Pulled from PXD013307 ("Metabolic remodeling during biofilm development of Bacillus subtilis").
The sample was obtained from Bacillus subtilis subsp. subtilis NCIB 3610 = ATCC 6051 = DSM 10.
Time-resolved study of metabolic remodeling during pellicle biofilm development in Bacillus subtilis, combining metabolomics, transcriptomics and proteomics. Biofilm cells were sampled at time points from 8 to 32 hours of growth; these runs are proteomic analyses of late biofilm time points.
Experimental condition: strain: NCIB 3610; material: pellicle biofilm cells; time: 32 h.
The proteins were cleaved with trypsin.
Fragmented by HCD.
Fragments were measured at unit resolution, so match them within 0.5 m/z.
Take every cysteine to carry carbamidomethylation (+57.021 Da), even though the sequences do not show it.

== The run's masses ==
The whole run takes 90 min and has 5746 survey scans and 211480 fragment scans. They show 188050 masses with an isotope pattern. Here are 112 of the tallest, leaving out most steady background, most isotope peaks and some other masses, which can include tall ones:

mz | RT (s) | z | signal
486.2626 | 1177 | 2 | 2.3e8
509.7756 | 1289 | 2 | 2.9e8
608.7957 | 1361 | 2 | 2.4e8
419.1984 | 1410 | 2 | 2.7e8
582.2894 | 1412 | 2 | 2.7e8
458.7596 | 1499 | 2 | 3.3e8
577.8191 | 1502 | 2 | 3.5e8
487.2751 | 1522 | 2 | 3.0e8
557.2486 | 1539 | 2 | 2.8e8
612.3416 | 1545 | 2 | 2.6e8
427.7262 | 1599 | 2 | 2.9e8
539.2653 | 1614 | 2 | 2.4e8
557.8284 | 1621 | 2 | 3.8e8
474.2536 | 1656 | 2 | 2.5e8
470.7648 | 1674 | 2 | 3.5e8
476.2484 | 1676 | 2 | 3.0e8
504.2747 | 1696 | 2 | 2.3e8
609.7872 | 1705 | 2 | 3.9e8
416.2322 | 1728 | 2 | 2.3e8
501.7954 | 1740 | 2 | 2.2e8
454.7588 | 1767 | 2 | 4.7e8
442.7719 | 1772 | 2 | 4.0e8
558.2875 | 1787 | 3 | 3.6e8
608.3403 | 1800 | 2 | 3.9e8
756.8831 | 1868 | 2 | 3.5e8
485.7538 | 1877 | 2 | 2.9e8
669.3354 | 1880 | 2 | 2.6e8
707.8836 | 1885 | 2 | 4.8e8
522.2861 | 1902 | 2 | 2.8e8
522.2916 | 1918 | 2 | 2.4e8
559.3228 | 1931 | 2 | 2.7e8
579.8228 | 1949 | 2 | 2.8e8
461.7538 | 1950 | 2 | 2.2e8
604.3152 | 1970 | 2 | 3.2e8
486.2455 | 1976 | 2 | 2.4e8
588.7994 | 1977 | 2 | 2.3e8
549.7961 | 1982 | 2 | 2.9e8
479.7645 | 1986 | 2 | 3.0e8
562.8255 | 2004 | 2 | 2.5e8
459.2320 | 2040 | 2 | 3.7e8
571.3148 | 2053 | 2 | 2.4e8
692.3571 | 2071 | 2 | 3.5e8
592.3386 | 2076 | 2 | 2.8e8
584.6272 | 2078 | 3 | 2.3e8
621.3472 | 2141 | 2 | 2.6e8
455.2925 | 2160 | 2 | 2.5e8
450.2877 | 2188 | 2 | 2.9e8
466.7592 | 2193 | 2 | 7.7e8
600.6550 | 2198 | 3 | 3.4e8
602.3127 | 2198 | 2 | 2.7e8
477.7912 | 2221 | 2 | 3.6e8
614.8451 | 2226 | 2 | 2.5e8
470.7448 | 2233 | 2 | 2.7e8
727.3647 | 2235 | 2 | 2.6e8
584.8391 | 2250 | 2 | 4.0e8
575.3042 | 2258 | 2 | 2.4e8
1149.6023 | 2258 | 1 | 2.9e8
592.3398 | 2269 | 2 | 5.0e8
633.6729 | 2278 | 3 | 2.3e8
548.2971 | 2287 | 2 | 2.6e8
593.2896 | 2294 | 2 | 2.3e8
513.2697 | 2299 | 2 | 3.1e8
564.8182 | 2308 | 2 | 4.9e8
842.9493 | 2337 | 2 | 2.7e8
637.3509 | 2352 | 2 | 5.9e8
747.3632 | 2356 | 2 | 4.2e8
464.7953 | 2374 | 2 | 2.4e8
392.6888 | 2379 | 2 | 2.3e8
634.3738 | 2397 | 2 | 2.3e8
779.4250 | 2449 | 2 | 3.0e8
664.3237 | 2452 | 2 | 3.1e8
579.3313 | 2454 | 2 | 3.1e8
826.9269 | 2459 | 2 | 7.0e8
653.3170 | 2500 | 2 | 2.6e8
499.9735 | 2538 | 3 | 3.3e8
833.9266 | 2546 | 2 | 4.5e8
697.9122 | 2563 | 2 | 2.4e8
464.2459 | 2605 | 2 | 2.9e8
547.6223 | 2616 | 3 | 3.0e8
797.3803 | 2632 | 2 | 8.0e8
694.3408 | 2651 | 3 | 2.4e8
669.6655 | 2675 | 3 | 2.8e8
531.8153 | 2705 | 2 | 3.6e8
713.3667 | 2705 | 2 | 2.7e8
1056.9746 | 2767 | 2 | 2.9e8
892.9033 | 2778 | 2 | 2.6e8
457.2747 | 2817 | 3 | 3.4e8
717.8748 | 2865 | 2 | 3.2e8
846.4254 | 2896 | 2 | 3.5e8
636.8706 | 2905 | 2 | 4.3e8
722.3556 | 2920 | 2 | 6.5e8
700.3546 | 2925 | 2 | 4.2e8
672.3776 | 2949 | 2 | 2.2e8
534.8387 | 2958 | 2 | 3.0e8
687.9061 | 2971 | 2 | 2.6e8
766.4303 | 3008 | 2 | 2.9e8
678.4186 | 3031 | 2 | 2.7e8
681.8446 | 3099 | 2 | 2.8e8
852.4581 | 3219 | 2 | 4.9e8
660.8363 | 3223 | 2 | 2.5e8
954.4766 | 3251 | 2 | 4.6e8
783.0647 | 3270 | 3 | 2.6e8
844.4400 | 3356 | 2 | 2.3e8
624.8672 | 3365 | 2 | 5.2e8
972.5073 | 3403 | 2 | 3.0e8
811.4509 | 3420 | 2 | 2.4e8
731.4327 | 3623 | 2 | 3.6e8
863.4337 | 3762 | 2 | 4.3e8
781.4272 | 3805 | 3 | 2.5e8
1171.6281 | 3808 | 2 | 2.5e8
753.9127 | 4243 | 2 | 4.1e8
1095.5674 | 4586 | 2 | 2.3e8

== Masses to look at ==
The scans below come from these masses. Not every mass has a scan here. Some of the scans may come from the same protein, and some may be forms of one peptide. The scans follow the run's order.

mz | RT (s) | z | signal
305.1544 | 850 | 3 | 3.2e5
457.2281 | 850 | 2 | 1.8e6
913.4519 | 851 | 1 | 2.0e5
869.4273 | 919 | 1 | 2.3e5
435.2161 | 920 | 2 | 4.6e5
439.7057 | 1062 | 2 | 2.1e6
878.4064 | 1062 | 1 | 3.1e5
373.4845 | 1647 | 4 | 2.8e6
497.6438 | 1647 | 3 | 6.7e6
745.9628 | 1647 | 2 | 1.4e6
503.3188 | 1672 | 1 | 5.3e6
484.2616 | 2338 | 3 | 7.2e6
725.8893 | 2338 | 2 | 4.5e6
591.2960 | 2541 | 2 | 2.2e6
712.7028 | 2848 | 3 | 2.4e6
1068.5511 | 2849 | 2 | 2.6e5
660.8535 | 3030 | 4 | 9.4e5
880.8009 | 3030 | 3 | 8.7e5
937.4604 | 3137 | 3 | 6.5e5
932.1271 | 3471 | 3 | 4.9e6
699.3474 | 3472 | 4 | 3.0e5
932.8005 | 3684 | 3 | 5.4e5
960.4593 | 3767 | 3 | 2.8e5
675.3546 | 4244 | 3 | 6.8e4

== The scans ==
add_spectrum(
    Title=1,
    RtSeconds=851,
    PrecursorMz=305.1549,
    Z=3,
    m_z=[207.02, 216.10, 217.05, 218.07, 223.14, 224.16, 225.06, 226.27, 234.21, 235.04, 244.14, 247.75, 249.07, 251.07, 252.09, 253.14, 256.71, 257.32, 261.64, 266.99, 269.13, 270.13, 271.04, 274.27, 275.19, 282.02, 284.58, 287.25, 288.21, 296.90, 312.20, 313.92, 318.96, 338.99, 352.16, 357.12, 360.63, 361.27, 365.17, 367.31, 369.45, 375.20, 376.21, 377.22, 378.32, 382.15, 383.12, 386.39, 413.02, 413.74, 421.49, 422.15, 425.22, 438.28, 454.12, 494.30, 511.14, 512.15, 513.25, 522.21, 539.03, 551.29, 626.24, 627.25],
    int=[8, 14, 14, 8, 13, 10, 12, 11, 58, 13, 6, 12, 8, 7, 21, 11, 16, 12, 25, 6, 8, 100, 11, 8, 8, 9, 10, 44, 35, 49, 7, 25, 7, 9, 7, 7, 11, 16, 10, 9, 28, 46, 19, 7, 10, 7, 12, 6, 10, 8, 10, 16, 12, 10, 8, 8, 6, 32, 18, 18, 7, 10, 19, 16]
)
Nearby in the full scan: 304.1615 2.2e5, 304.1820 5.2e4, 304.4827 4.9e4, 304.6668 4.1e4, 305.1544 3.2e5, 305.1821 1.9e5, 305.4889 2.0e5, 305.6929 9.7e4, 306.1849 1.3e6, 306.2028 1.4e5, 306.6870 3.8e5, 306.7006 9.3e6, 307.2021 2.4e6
Labelled peaks: 256.71: y4 2+, 288.21: y2, 313.92: y5 2+ or b6 2+, 357.12: y3-H2O, 375.20: y3, 378.32: y6 2+, 512.15: y4, 626.24: b6 or y5
Match: ASENHSLR
Probability correct: 99%
Source protein: GTPase Der (der, P50743)

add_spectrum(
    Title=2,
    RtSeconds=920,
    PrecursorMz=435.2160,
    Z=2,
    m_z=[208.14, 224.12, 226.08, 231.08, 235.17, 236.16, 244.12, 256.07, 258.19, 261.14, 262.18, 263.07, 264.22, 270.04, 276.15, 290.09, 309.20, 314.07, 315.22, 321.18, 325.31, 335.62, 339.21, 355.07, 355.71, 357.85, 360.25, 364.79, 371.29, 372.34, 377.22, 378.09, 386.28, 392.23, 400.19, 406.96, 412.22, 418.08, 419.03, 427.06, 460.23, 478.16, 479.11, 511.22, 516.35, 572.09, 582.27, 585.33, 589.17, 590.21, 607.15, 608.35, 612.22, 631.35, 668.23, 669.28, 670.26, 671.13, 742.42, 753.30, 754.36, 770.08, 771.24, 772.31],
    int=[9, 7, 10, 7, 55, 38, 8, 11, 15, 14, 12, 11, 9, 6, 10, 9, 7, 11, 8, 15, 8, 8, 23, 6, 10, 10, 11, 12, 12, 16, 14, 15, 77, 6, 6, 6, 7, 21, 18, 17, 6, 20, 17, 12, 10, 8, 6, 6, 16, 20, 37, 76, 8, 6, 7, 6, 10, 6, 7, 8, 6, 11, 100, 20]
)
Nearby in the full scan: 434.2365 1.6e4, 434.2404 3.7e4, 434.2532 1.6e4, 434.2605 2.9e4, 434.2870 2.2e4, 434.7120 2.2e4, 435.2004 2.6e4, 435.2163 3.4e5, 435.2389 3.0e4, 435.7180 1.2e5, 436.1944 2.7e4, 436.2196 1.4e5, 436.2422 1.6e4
Labelled peaks: 235.17: a2, 276.15: y2, 377.22: y3, 392.23: b3, 460.23: y4-H2O, 478.16: y4, 589.17: y5-H2O, 590.21: y5-NH3, 607.15: y5, 753.30: y6-NH3
Match: VYETTEK
Probability correct: 98%
Source protein: GTPase Der (der, P50743)

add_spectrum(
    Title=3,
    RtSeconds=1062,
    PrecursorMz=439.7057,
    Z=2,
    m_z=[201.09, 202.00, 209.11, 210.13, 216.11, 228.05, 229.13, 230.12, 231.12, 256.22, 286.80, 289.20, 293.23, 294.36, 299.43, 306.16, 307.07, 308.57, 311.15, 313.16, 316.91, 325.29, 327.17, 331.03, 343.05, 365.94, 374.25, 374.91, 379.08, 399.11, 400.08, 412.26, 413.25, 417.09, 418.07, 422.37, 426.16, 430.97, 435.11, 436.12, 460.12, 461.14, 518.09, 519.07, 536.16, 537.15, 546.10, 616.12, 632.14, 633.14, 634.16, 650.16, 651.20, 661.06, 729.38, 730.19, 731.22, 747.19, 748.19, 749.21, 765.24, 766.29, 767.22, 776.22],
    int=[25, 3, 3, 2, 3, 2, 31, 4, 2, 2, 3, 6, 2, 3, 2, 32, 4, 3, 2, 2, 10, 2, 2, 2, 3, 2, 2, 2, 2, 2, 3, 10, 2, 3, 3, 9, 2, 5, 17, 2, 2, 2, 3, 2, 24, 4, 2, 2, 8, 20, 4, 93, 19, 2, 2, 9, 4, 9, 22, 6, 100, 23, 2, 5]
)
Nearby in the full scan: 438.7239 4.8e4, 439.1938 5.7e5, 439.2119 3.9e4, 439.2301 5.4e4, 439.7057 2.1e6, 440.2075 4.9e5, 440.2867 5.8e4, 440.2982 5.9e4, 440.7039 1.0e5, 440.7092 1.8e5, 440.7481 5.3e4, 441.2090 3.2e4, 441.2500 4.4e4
Labelled peaks: 201.09: a2, 229.13: b2, 306.16: y2, 343.05: b3, 417.09: y3-H2O, 418.07: y3-NH3, 435.11: y3, 436.12: y3 M+1, 518.09: y4-H2O, 536.16: y4, 537.15: y4 M+1, 632.14: y5-H2O, 633.14: y5-NH3, 634.16: y5-NH3 M+1, 650.16: y5, 651.20: y5 M+1, 747.19: y6-H2O, 748.19: y6-NH3, 749.21: y6-NH3 M+1, 765.24: y6, 766.29: y6 M+1
Match: LDNTEMR
Probability correct: 99%
Source protein: GTPase Der (der, P50743)

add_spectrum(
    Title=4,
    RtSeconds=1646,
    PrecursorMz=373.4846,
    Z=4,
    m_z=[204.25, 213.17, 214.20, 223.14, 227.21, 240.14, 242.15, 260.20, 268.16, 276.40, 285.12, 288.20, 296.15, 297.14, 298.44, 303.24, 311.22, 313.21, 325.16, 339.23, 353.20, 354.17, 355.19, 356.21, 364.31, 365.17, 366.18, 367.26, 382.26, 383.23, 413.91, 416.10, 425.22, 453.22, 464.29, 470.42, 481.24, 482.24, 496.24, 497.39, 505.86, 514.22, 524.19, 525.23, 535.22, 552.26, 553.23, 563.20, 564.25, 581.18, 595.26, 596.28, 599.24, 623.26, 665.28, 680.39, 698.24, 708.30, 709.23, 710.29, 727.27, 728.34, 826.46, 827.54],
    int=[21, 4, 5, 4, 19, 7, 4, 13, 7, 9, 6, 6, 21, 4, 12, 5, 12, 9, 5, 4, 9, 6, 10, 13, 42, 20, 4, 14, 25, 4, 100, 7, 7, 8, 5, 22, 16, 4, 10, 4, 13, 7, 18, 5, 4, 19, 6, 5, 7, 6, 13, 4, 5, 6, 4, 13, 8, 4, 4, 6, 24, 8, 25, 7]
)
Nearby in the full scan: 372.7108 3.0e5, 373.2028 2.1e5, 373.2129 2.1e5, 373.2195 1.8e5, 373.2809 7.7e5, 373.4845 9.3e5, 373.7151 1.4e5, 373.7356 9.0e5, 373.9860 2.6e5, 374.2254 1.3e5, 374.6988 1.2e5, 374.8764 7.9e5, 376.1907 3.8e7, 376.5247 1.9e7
Labelled peaks: 204.25: y2, 276.40: y8 3+ or b6 2+, 303.24: y3, 364.31: y7 2+, 382.26: b4, 383.23: b4 M+1, 413.91: y8 2+, 453.22: a5, 464.29: b5-NH3, 470.42: y9 2+, 481.24: b5, 482.24: b5 M+1, 496.24: y5-H2O, 497.39: y5-H2O M+1, 505.86: y10 2+, 514.22: y5, 552.26: b6, 553.23: b6 M+1, 595.26: b12 2+, 665.28: b7, 727.27: y7, 728.34: y7 M+1, 826.46: y8, 827.54: y8 M+1
Match: GKPVVAIVGRPNVGK
Probability correct: 99%
Source protein: GTPase Der (der, P50743)

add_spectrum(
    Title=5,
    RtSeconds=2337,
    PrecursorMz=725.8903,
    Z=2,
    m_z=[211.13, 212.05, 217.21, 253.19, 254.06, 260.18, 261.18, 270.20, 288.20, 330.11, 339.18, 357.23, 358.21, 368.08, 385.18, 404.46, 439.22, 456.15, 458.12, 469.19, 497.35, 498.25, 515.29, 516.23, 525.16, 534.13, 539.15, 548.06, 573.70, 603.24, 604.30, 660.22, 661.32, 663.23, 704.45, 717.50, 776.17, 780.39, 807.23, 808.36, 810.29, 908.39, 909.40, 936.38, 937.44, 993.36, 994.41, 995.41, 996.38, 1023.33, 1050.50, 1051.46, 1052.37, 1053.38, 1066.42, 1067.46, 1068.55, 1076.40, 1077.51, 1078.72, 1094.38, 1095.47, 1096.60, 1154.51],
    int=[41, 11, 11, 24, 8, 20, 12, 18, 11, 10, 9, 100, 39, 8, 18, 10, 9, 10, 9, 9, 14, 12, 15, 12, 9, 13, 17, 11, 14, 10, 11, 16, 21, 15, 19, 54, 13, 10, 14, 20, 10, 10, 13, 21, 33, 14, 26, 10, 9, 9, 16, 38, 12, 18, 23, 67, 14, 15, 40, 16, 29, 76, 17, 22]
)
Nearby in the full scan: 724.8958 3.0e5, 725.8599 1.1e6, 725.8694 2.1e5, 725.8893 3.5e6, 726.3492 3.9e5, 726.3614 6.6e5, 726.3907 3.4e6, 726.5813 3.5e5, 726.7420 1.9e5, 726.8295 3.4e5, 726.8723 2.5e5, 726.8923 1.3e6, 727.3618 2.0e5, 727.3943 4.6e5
Labelled peaks: 253.19: b2-NH3, 260.18: y2, 270.20: b2, 339.18: y3-H2O, 357.23: y3 or a3, 368.08: b3-NH3, 385.18: b3, 439.22: b4-NH3, 456.15: b4, 458.12: y4, 497.35: b9 2+ or y5-H2O, 515.29: y5, 603.24: b5, 660.22: b6, 908.39: a8, 936.38: b8, 993.36: b9, 1066.42: y10 or a10, 1076.40: b10-H2O, 1077.51: b10-NH3
Match: IRDAFGFEGTPIK
Probability correct: 99%
Source protein: GTPase Der (der, P50743)

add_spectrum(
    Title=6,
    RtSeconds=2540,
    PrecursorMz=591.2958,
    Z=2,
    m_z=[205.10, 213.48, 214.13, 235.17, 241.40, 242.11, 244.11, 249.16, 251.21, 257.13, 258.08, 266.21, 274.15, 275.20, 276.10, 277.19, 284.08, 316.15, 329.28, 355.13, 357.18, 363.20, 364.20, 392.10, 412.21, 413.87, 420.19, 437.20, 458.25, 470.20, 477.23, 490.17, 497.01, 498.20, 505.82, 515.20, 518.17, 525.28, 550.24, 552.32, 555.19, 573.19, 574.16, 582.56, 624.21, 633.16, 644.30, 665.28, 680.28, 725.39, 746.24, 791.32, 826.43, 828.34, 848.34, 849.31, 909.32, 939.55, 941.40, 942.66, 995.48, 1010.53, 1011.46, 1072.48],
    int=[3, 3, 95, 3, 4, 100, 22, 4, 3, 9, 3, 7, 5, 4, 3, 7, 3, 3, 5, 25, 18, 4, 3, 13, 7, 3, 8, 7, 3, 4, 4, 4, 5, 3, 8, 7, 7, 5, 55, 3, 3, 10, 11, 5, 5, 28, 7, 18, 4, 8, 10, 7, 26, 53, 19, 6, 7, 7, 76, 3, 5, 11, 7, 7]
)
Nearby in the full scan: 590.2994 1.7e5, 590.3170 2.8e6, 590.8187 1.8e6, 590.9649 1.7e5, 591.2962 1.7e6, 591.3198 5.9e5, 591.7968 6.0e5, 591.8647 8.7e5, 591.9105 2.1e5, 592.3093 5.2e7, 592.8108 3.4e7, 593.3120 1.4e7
Labelled peaks: 242.11: y2-H2O, 316.15: b3-H2O, 357.18: y3, 363.20: a4, 458.25: y4, 515.20: y5, 644.30: y6, 791.32: y7, 848.34: y8, 849.31: y8 M+1, 995.48: y9
Match: DAFGFEGTPIK
Probability correct: 90%
Source protein: GTPase Der (der, P50743)

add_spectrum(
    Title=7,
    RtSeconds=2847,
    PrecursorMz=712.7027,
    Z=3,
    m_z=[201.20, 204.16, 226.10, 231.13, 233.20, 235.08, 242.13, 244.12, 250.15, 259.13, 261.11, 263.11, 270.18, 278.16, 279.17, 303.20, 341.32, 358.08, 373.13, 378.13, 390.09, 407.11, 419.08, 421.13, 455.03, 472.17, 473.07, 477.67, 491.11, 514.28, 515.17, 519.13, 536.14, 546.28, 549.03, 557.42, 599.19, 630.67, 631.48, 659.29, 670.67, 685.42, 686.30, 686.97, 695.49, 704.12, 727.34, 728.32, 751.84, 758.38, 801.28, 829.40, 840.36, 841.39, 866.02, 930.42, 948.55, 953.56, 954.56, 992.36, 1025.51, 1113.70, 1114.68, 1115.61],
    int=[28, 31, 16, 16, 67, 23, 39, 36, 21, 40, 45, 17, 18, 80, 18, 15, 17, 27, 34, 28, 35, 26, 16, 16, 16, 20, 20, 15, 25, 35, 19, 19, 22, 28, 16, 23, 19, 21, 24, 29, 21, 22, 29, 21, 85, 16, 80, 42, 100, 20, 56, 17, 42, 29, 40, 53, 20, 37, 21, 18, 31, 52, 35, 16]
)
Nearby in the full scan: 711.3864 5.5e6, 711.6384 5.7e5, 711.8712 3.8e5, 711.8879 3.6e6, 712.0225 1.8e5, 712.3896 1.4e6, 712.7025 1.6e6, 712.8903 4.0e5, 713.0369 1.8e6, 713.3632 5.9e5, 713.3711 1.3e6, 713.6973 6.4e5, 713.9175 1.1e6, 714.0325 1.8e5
Labelled peaks: 204.16: y2, 250.15: a2, 278.16: b2, 303.20: y3, 407.11: b3, 421.13: y11 3+ or y8 2+, 477.67: y9 2+, 514.28: y5, 519.13: b4-NH3, 536.14: b4, 557.42: y10 2+, 727.34: y7, 728.32: y7 M+1, 751.84: y13 2+, 801.28: y14 2+, 840.36: y8, 841.39: y8 M+1, 930.42: y16 2+, 953.56: y9, 954.56: y9 M+1, 1113.70: y10, 1114.68: y10 M+1
Match: YNEEVIQFCLIGRPNVGK
Probability correct: 99%
Source protein: GTPase Der (der, P50743)

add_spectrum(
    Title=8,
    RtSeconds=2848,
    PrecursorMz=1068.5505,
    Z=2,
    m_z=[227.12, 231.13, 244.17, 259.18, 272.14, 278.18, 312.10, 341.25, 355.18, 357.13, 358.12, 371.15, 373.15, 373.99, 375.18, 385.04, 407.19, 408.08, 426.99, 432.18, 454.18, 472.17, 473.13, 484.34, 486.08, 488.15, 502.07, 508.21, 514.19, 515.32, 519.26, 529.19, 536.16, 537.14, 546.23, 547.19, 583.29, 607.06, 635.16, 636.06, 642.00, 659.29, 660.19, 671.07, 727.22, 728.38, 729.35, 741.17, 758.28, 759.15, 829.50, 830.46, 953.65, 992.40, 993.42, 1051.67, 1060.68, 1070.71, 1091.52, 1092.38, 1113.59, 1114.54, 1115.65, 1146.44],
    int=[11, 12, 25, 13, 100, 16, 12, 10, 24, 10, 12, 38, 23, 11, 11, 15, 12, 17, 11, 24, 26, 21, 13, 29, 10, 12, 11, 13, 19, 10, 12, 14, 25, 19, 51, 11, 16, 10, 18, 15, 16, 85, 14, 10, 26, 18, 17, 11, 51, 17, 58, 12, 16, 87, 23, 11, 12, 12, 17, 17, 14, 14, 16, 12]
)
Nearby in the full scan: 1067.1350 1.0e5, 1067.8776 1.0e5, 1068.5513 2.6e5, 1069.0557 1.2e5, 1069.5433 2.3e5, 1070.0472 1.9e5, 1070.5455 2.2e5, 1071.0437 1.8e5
The same neutral mass as scan 7, in a different charge state and at about the same time. Recurring here: scan 7's b2, b3, b4, y5, y7, y9 and y10.
Labelled peaks: 278.18: b2, 407.19: b3, 508.21: a4, 514.19: y5, 536.16: b4, 635.16: b5, 727.22: y7, 953.65: y9, 1113.59: y10
Match: YNEEVIQFCLIGRPNVGK
Probability correct: 90%
Source protein: GTPase Der (der, P50743)

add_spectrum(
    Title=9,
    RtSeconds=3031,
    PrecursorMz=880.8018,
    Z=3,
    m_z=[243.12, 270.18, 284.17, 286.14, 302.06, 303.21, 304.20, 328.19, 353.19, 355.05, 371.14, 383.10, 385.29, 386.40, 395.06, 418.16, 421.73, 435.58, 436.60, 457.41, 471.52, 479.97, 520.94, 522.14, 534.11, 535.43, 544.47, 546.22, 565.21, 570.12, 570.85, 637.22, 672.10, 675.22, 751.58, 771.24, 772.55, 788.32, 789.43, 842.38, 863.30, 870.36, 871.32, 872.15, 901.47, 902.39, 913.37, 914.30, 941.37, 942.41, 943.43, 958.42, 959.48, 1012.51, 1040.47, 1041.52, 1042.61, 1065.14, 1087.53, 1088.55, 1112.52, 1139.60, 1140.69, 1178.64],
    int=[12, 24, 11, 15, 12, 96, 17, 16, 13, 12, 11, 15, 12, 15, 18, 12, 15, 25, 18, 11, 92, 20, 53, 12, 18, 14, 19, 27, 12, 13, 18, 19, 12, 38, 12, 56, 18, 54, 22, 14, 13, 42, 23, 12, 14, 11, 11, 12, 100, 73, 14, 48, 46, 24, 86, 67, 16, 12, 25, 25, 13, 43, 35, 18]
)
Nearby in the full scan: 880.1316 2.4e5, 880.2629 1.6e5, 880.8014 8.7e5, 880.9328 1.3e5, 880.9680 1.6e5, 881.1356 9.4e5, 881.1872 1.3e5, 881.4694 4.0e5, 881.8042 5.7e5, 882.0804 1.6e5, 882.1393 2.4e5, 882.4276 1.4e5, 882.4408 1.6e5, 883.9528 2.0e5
Labelled peaks: 303.21: y2, 418.16: y3, 435.58: b8 2+, 471.52: b9 2+, 520.94: b10 2+, 546.22: y4, 637.22: y11 2+, 675.22: y5, 751.58: y13 2+, 771.24: b7, 788.32: y6, 789.43: y6 M+1, 842.38: a8 or b16 2+, 870.36: b8 or b17 2+, 901.47: y7, 913.37: a9, 941.37: b9, 942.41: b9 M+1, 958.42: y8, 1012.51: a10, 1040.47: b10, 1041.52: b10 M+1, 1087.53: y9, 1112.52: b21 2+, 1139.60: b11, 1140.69: b11 M+1
Match: AIDRSEVVAVVLDGEEGIIEQDKR
Probability correct: 99%
Source protein: GTPase Der (der, P50743)

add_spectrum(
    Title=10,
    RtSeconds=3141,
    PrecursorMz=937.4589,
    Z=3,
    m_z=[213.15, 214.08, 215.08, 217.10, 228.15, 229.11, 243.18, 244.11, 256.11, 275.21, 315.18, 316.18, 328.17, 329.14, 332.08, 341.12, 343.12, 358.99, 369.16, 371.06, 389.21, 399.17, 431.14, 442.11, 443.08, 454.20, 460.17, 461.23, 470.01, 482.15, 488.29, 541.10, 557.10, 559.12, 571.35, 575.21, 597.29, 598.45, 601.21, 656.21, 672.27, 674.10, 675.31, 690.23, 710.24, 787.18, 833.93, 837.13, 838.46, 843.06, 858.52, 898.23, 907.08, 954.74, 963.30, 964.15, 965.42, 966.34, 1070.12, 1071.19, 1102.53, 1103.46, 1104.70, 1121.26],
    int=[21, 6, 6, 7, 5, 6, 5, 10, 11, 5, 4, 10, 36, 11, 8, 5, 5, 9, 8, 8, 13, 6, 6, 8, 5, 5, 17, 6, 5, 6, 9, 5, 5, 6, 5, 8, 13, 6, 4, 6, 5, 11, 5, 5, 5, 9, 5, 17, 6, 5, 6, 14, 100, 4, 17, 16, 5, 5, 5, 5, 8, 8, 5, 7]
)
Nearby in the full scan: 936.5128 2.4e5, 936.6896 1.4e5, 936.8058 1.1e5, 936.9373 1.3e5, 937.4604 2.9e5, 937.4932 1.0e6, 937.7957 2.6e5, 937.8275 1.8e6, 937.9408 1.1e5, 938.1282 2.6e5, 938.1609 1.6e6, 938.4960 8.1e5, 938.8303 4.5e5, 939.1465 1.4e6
Labelled peaks: 228.15: b2, 244.11: y2-H2O, 328.17: b6 2+, 965.42: b9-H2O, 1121.26: b21 2+
Match: VQTNVLNDVIMDAVAM(ox)NPTPTHNGSR
Probability correct: 65%
Close rivals: VQTNVLNDVIM(ox)DAVAMNPTPTHNGSR (25%)
Too few site-determining ions to place the modification firmly.
Source protein: GTPase Der (der, P50743)

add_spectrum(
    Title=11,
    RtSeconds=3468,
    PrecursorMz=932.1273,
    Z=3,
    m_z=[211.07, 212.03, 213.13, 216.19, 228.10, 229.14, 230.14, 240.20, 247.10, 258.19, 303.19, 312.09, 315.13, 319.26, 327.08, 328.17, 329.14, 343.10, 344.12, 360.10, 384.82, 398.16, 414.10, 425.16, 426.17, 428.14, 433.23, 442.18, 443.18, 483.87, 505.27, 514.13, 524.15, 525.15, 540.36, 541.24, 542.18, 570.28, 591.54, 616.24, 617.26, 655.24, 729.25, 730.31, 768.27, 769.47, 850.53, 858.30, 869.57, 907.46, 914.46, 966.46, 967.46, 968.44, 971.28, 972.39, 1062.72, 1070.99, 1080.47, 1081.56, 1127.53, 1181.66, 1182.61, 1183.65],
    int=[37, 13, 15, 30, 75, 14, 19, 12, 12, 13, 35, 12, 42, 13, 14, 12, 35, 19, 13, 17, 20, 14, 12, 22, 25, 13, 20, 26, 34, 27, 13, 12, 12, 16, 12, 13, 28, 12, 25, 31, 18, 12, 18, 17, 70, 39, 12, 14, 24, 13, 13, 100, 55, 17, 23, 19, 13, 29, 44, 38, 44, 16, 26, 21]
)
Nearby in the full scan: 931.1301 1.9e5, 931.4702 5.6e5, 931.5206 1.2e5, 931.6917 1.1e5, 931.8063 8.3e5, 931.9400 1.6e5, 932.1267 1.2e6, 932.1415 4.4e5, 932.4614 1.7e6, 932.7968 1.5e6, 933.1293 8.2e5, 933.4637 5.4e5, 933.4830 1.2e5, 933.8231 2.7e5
Labelled peaks: 211.07: b2-NH3, 228.10: b2, 312.09: b3-NH3, 319.26: y3, 329.14: b3, 384.82: y7 2+, 425.16: b4-H2O, 426.17: b4-NH3, 433.23: y4, 443.18: b4, 483.87: y9 2+, 542.18: b5, 570.28: y5, 655.24: b6, 768.27: y7, 966.46: y9, 967.46: y9 M+1, 1062.72: b20 2+, 1070.99: y20 2+, 1080.47: y10, 1081.56: y10 M+1, 1127.53: y21 2+, 1181.66: b22 2+
Match: VQTNVLNDVIMDAVAMNPTPTHNGSR
Probability correct: 99%
Source protein: GTPase Der (der, P50743)

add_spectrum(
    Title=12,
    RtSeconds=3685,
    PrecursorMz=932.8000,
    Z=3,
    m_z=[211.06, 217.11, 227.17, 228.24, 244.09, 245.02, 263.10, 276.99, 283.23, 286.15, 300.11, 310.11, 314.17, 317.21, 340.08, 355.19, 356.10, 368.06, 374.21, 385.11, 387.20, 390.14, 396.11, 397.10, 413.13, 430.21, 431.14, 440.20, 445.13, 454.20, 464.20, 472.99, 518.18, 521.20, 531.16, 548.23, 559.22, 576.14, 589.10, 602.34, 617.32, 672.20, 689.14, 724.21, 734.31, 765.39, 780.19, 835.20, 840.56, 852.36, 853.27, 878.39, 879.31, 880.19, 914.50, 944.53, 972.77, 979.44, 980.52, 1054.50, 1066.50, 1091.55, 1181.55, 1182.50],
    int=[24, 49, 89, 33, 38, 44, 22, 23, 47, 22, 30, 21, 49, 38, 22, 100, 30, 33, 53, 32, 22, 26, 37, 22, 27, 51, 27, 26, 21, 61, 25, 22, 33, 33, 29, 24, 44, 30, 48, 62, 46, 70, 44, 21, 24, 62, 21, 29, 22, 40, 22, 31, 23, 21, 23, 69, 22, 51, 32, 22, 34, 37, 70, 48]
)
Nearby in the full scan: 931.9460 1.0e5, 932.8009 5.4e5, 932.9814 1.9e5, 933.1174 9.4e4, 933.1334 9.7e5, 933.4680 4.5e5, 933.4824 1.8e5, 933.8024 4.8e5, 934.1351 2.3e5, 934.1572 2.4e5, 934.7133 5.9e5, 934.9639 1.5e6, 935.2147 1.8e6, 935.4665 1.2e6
Labelled peaks: -
Match: unassigned

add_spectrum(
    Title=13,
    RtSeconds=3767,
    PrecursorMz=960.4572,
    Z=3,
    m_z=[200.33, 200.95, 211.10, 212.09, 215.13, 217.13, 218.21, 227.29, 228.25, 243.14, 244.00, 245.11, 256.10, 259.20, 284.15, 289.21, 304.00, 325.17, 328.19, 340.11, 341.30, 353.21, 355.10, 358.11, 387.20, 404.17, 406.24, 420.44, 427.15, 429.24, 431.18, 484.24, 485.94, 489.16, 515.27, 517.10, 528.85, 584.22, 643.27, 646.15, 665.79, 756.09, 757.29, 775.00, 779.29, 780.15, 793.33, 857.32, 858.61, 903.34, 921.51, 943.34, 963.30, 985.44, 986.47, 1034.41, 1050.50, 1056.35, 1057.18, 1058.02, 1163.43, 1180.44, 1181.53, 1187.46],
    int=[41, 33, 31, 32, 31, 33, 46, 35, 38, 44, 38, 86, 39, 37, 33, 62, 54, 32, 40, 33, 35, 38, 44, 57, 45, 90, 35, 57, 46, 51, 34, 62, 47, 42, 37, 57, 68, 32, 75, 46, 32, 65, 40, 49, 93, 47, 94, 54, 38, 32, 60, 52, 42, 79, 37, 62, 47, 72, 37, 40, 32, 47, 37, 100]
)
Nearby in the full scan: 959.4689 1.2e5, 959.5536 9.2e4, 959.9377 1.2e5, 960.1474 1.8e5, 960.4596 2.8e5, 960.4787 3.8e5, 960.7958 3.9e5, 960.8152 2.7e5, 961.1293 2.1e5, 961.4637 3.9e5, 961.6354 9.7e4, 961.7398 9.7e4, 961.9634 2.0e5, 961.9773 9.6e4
Labelled peaks: 218.21: y2, 289.21: y3, 404.17: y4, 429.24: b7 2+, 517.10: y5, 528.85: b9 2+, 643.27: b5, 646.15: y6, 793.33: y7, 857.32: b7, 921.51: y8, 985.44: b8, 986.47: b8 M+1, 1034.41: y9, 1056.35: b9, 1057.18: b9 M+1, 1163.43: y10, 1187.46: b10
Match: RLEEDLTQAMGDEIDELQFELDAAK
Probability correct: 99%
Source protein: Protein XpaC (xpaC, P37467)

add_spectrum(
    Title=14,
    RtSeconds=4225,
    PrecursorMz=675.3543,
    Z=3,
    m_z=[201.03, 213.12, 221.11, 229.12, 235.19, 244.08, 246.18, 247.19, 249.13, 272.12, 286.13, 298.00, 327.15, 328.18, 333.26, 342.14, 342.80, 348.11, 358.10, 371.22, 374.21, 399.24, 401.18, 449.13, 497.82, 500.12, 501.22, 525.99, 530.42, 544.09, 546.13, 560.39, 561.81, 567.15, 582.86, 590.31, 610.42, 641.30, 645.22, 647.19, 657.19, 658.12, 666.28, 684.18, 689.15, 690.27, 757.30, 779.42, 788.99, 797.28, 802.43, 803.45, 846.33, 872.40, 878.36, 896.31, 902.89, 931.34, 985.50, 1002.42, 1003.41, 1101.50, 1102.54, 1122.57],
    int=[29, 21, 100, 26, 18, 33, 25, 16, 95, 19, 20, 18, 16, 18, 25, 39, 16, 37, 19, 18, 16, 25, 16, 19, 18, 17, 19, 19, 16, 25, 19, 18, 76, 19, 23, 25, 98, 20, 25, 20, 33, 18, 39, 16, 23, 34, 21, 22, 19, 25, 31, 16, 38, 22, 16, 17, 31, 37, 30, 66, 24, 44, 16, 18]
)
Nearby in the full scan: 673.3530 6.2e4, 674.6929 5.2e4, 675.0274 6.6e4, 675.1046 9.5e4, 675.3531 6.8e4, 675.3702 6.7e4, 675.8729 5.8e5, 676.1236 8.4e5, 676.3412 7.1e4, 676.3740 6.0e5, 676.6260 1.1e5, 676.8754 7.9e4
Labelled peaks: -
Match: no confident match

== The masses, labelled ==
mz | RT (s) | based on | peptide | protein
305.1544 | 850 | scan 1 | ASENHSLR | der
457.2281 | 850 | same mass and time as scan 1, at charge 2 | ASENHSLR | der
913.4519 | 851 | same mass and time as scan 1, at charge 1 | ASENHSLR | der
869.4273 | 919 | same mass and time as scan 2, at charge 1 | VYETTEK | der
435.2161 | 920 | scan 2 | VYETTEK | der
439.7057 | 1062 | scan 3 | LDNTEMR | der
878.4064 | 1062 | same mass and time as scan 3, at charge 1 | LDNTEMR | der
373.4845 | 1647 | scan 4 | GKPVVAIVGRPNVGK | der
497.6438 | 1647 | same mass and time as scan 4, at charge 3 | GKPVVAIVGRPNVGK | der
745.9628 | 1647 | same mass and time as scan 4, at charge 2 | GKPVVAIVGRPNVGK | der
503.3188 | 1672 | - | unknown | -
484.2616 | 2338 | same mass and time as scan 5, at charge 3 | IRDAFGFEGTPIK | der
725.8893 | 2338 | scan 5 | IRDAFGFEGTPIK | der
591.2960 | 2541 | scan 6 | DAFGFEGTPIK | der
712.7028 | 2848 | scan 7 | YNEEVIQFCLIGRPNVGK | der
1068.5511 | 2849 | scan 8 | YNEEVIQFCLIGRPNVGK | der
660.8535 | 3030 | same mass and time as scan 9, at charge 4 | AIDRSEVVAVVLDGEEGIIEQDKR | der
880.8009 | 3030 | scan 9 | AIDRSEVVAVVLDGEEGIIEQDKR | der
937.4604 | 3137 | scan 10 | VQTNVLNDVIMDAVAM(ox)NPTPTHNGSR (site uncertain) | der
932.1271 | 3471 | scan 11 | VQTNVLNDVIMDAVAMNPTPTHNGSR | der
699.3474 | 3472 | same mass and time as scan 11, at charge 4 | VQTNVLNDVIMDAVAMNPTPTHNGSR | der
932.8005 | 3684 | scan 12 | unknown | -
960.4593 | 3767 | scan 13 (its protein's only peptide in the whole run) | RLEEDLTQAMGDEIDELQFELDAAK | xpaC (rests on one peptide)
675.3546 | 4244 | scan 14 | unknown | -

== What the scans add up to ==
- Scans 1, 2, 3, 4, 5, 6, 7, 8, 9, 10 and 11: 9 peptides of GTPase Der (der, P50743). These scans cover residues 2-16, 121-127, 171-188, 239-245, 254-277, 346-379 and 417-429 of its 436 residues.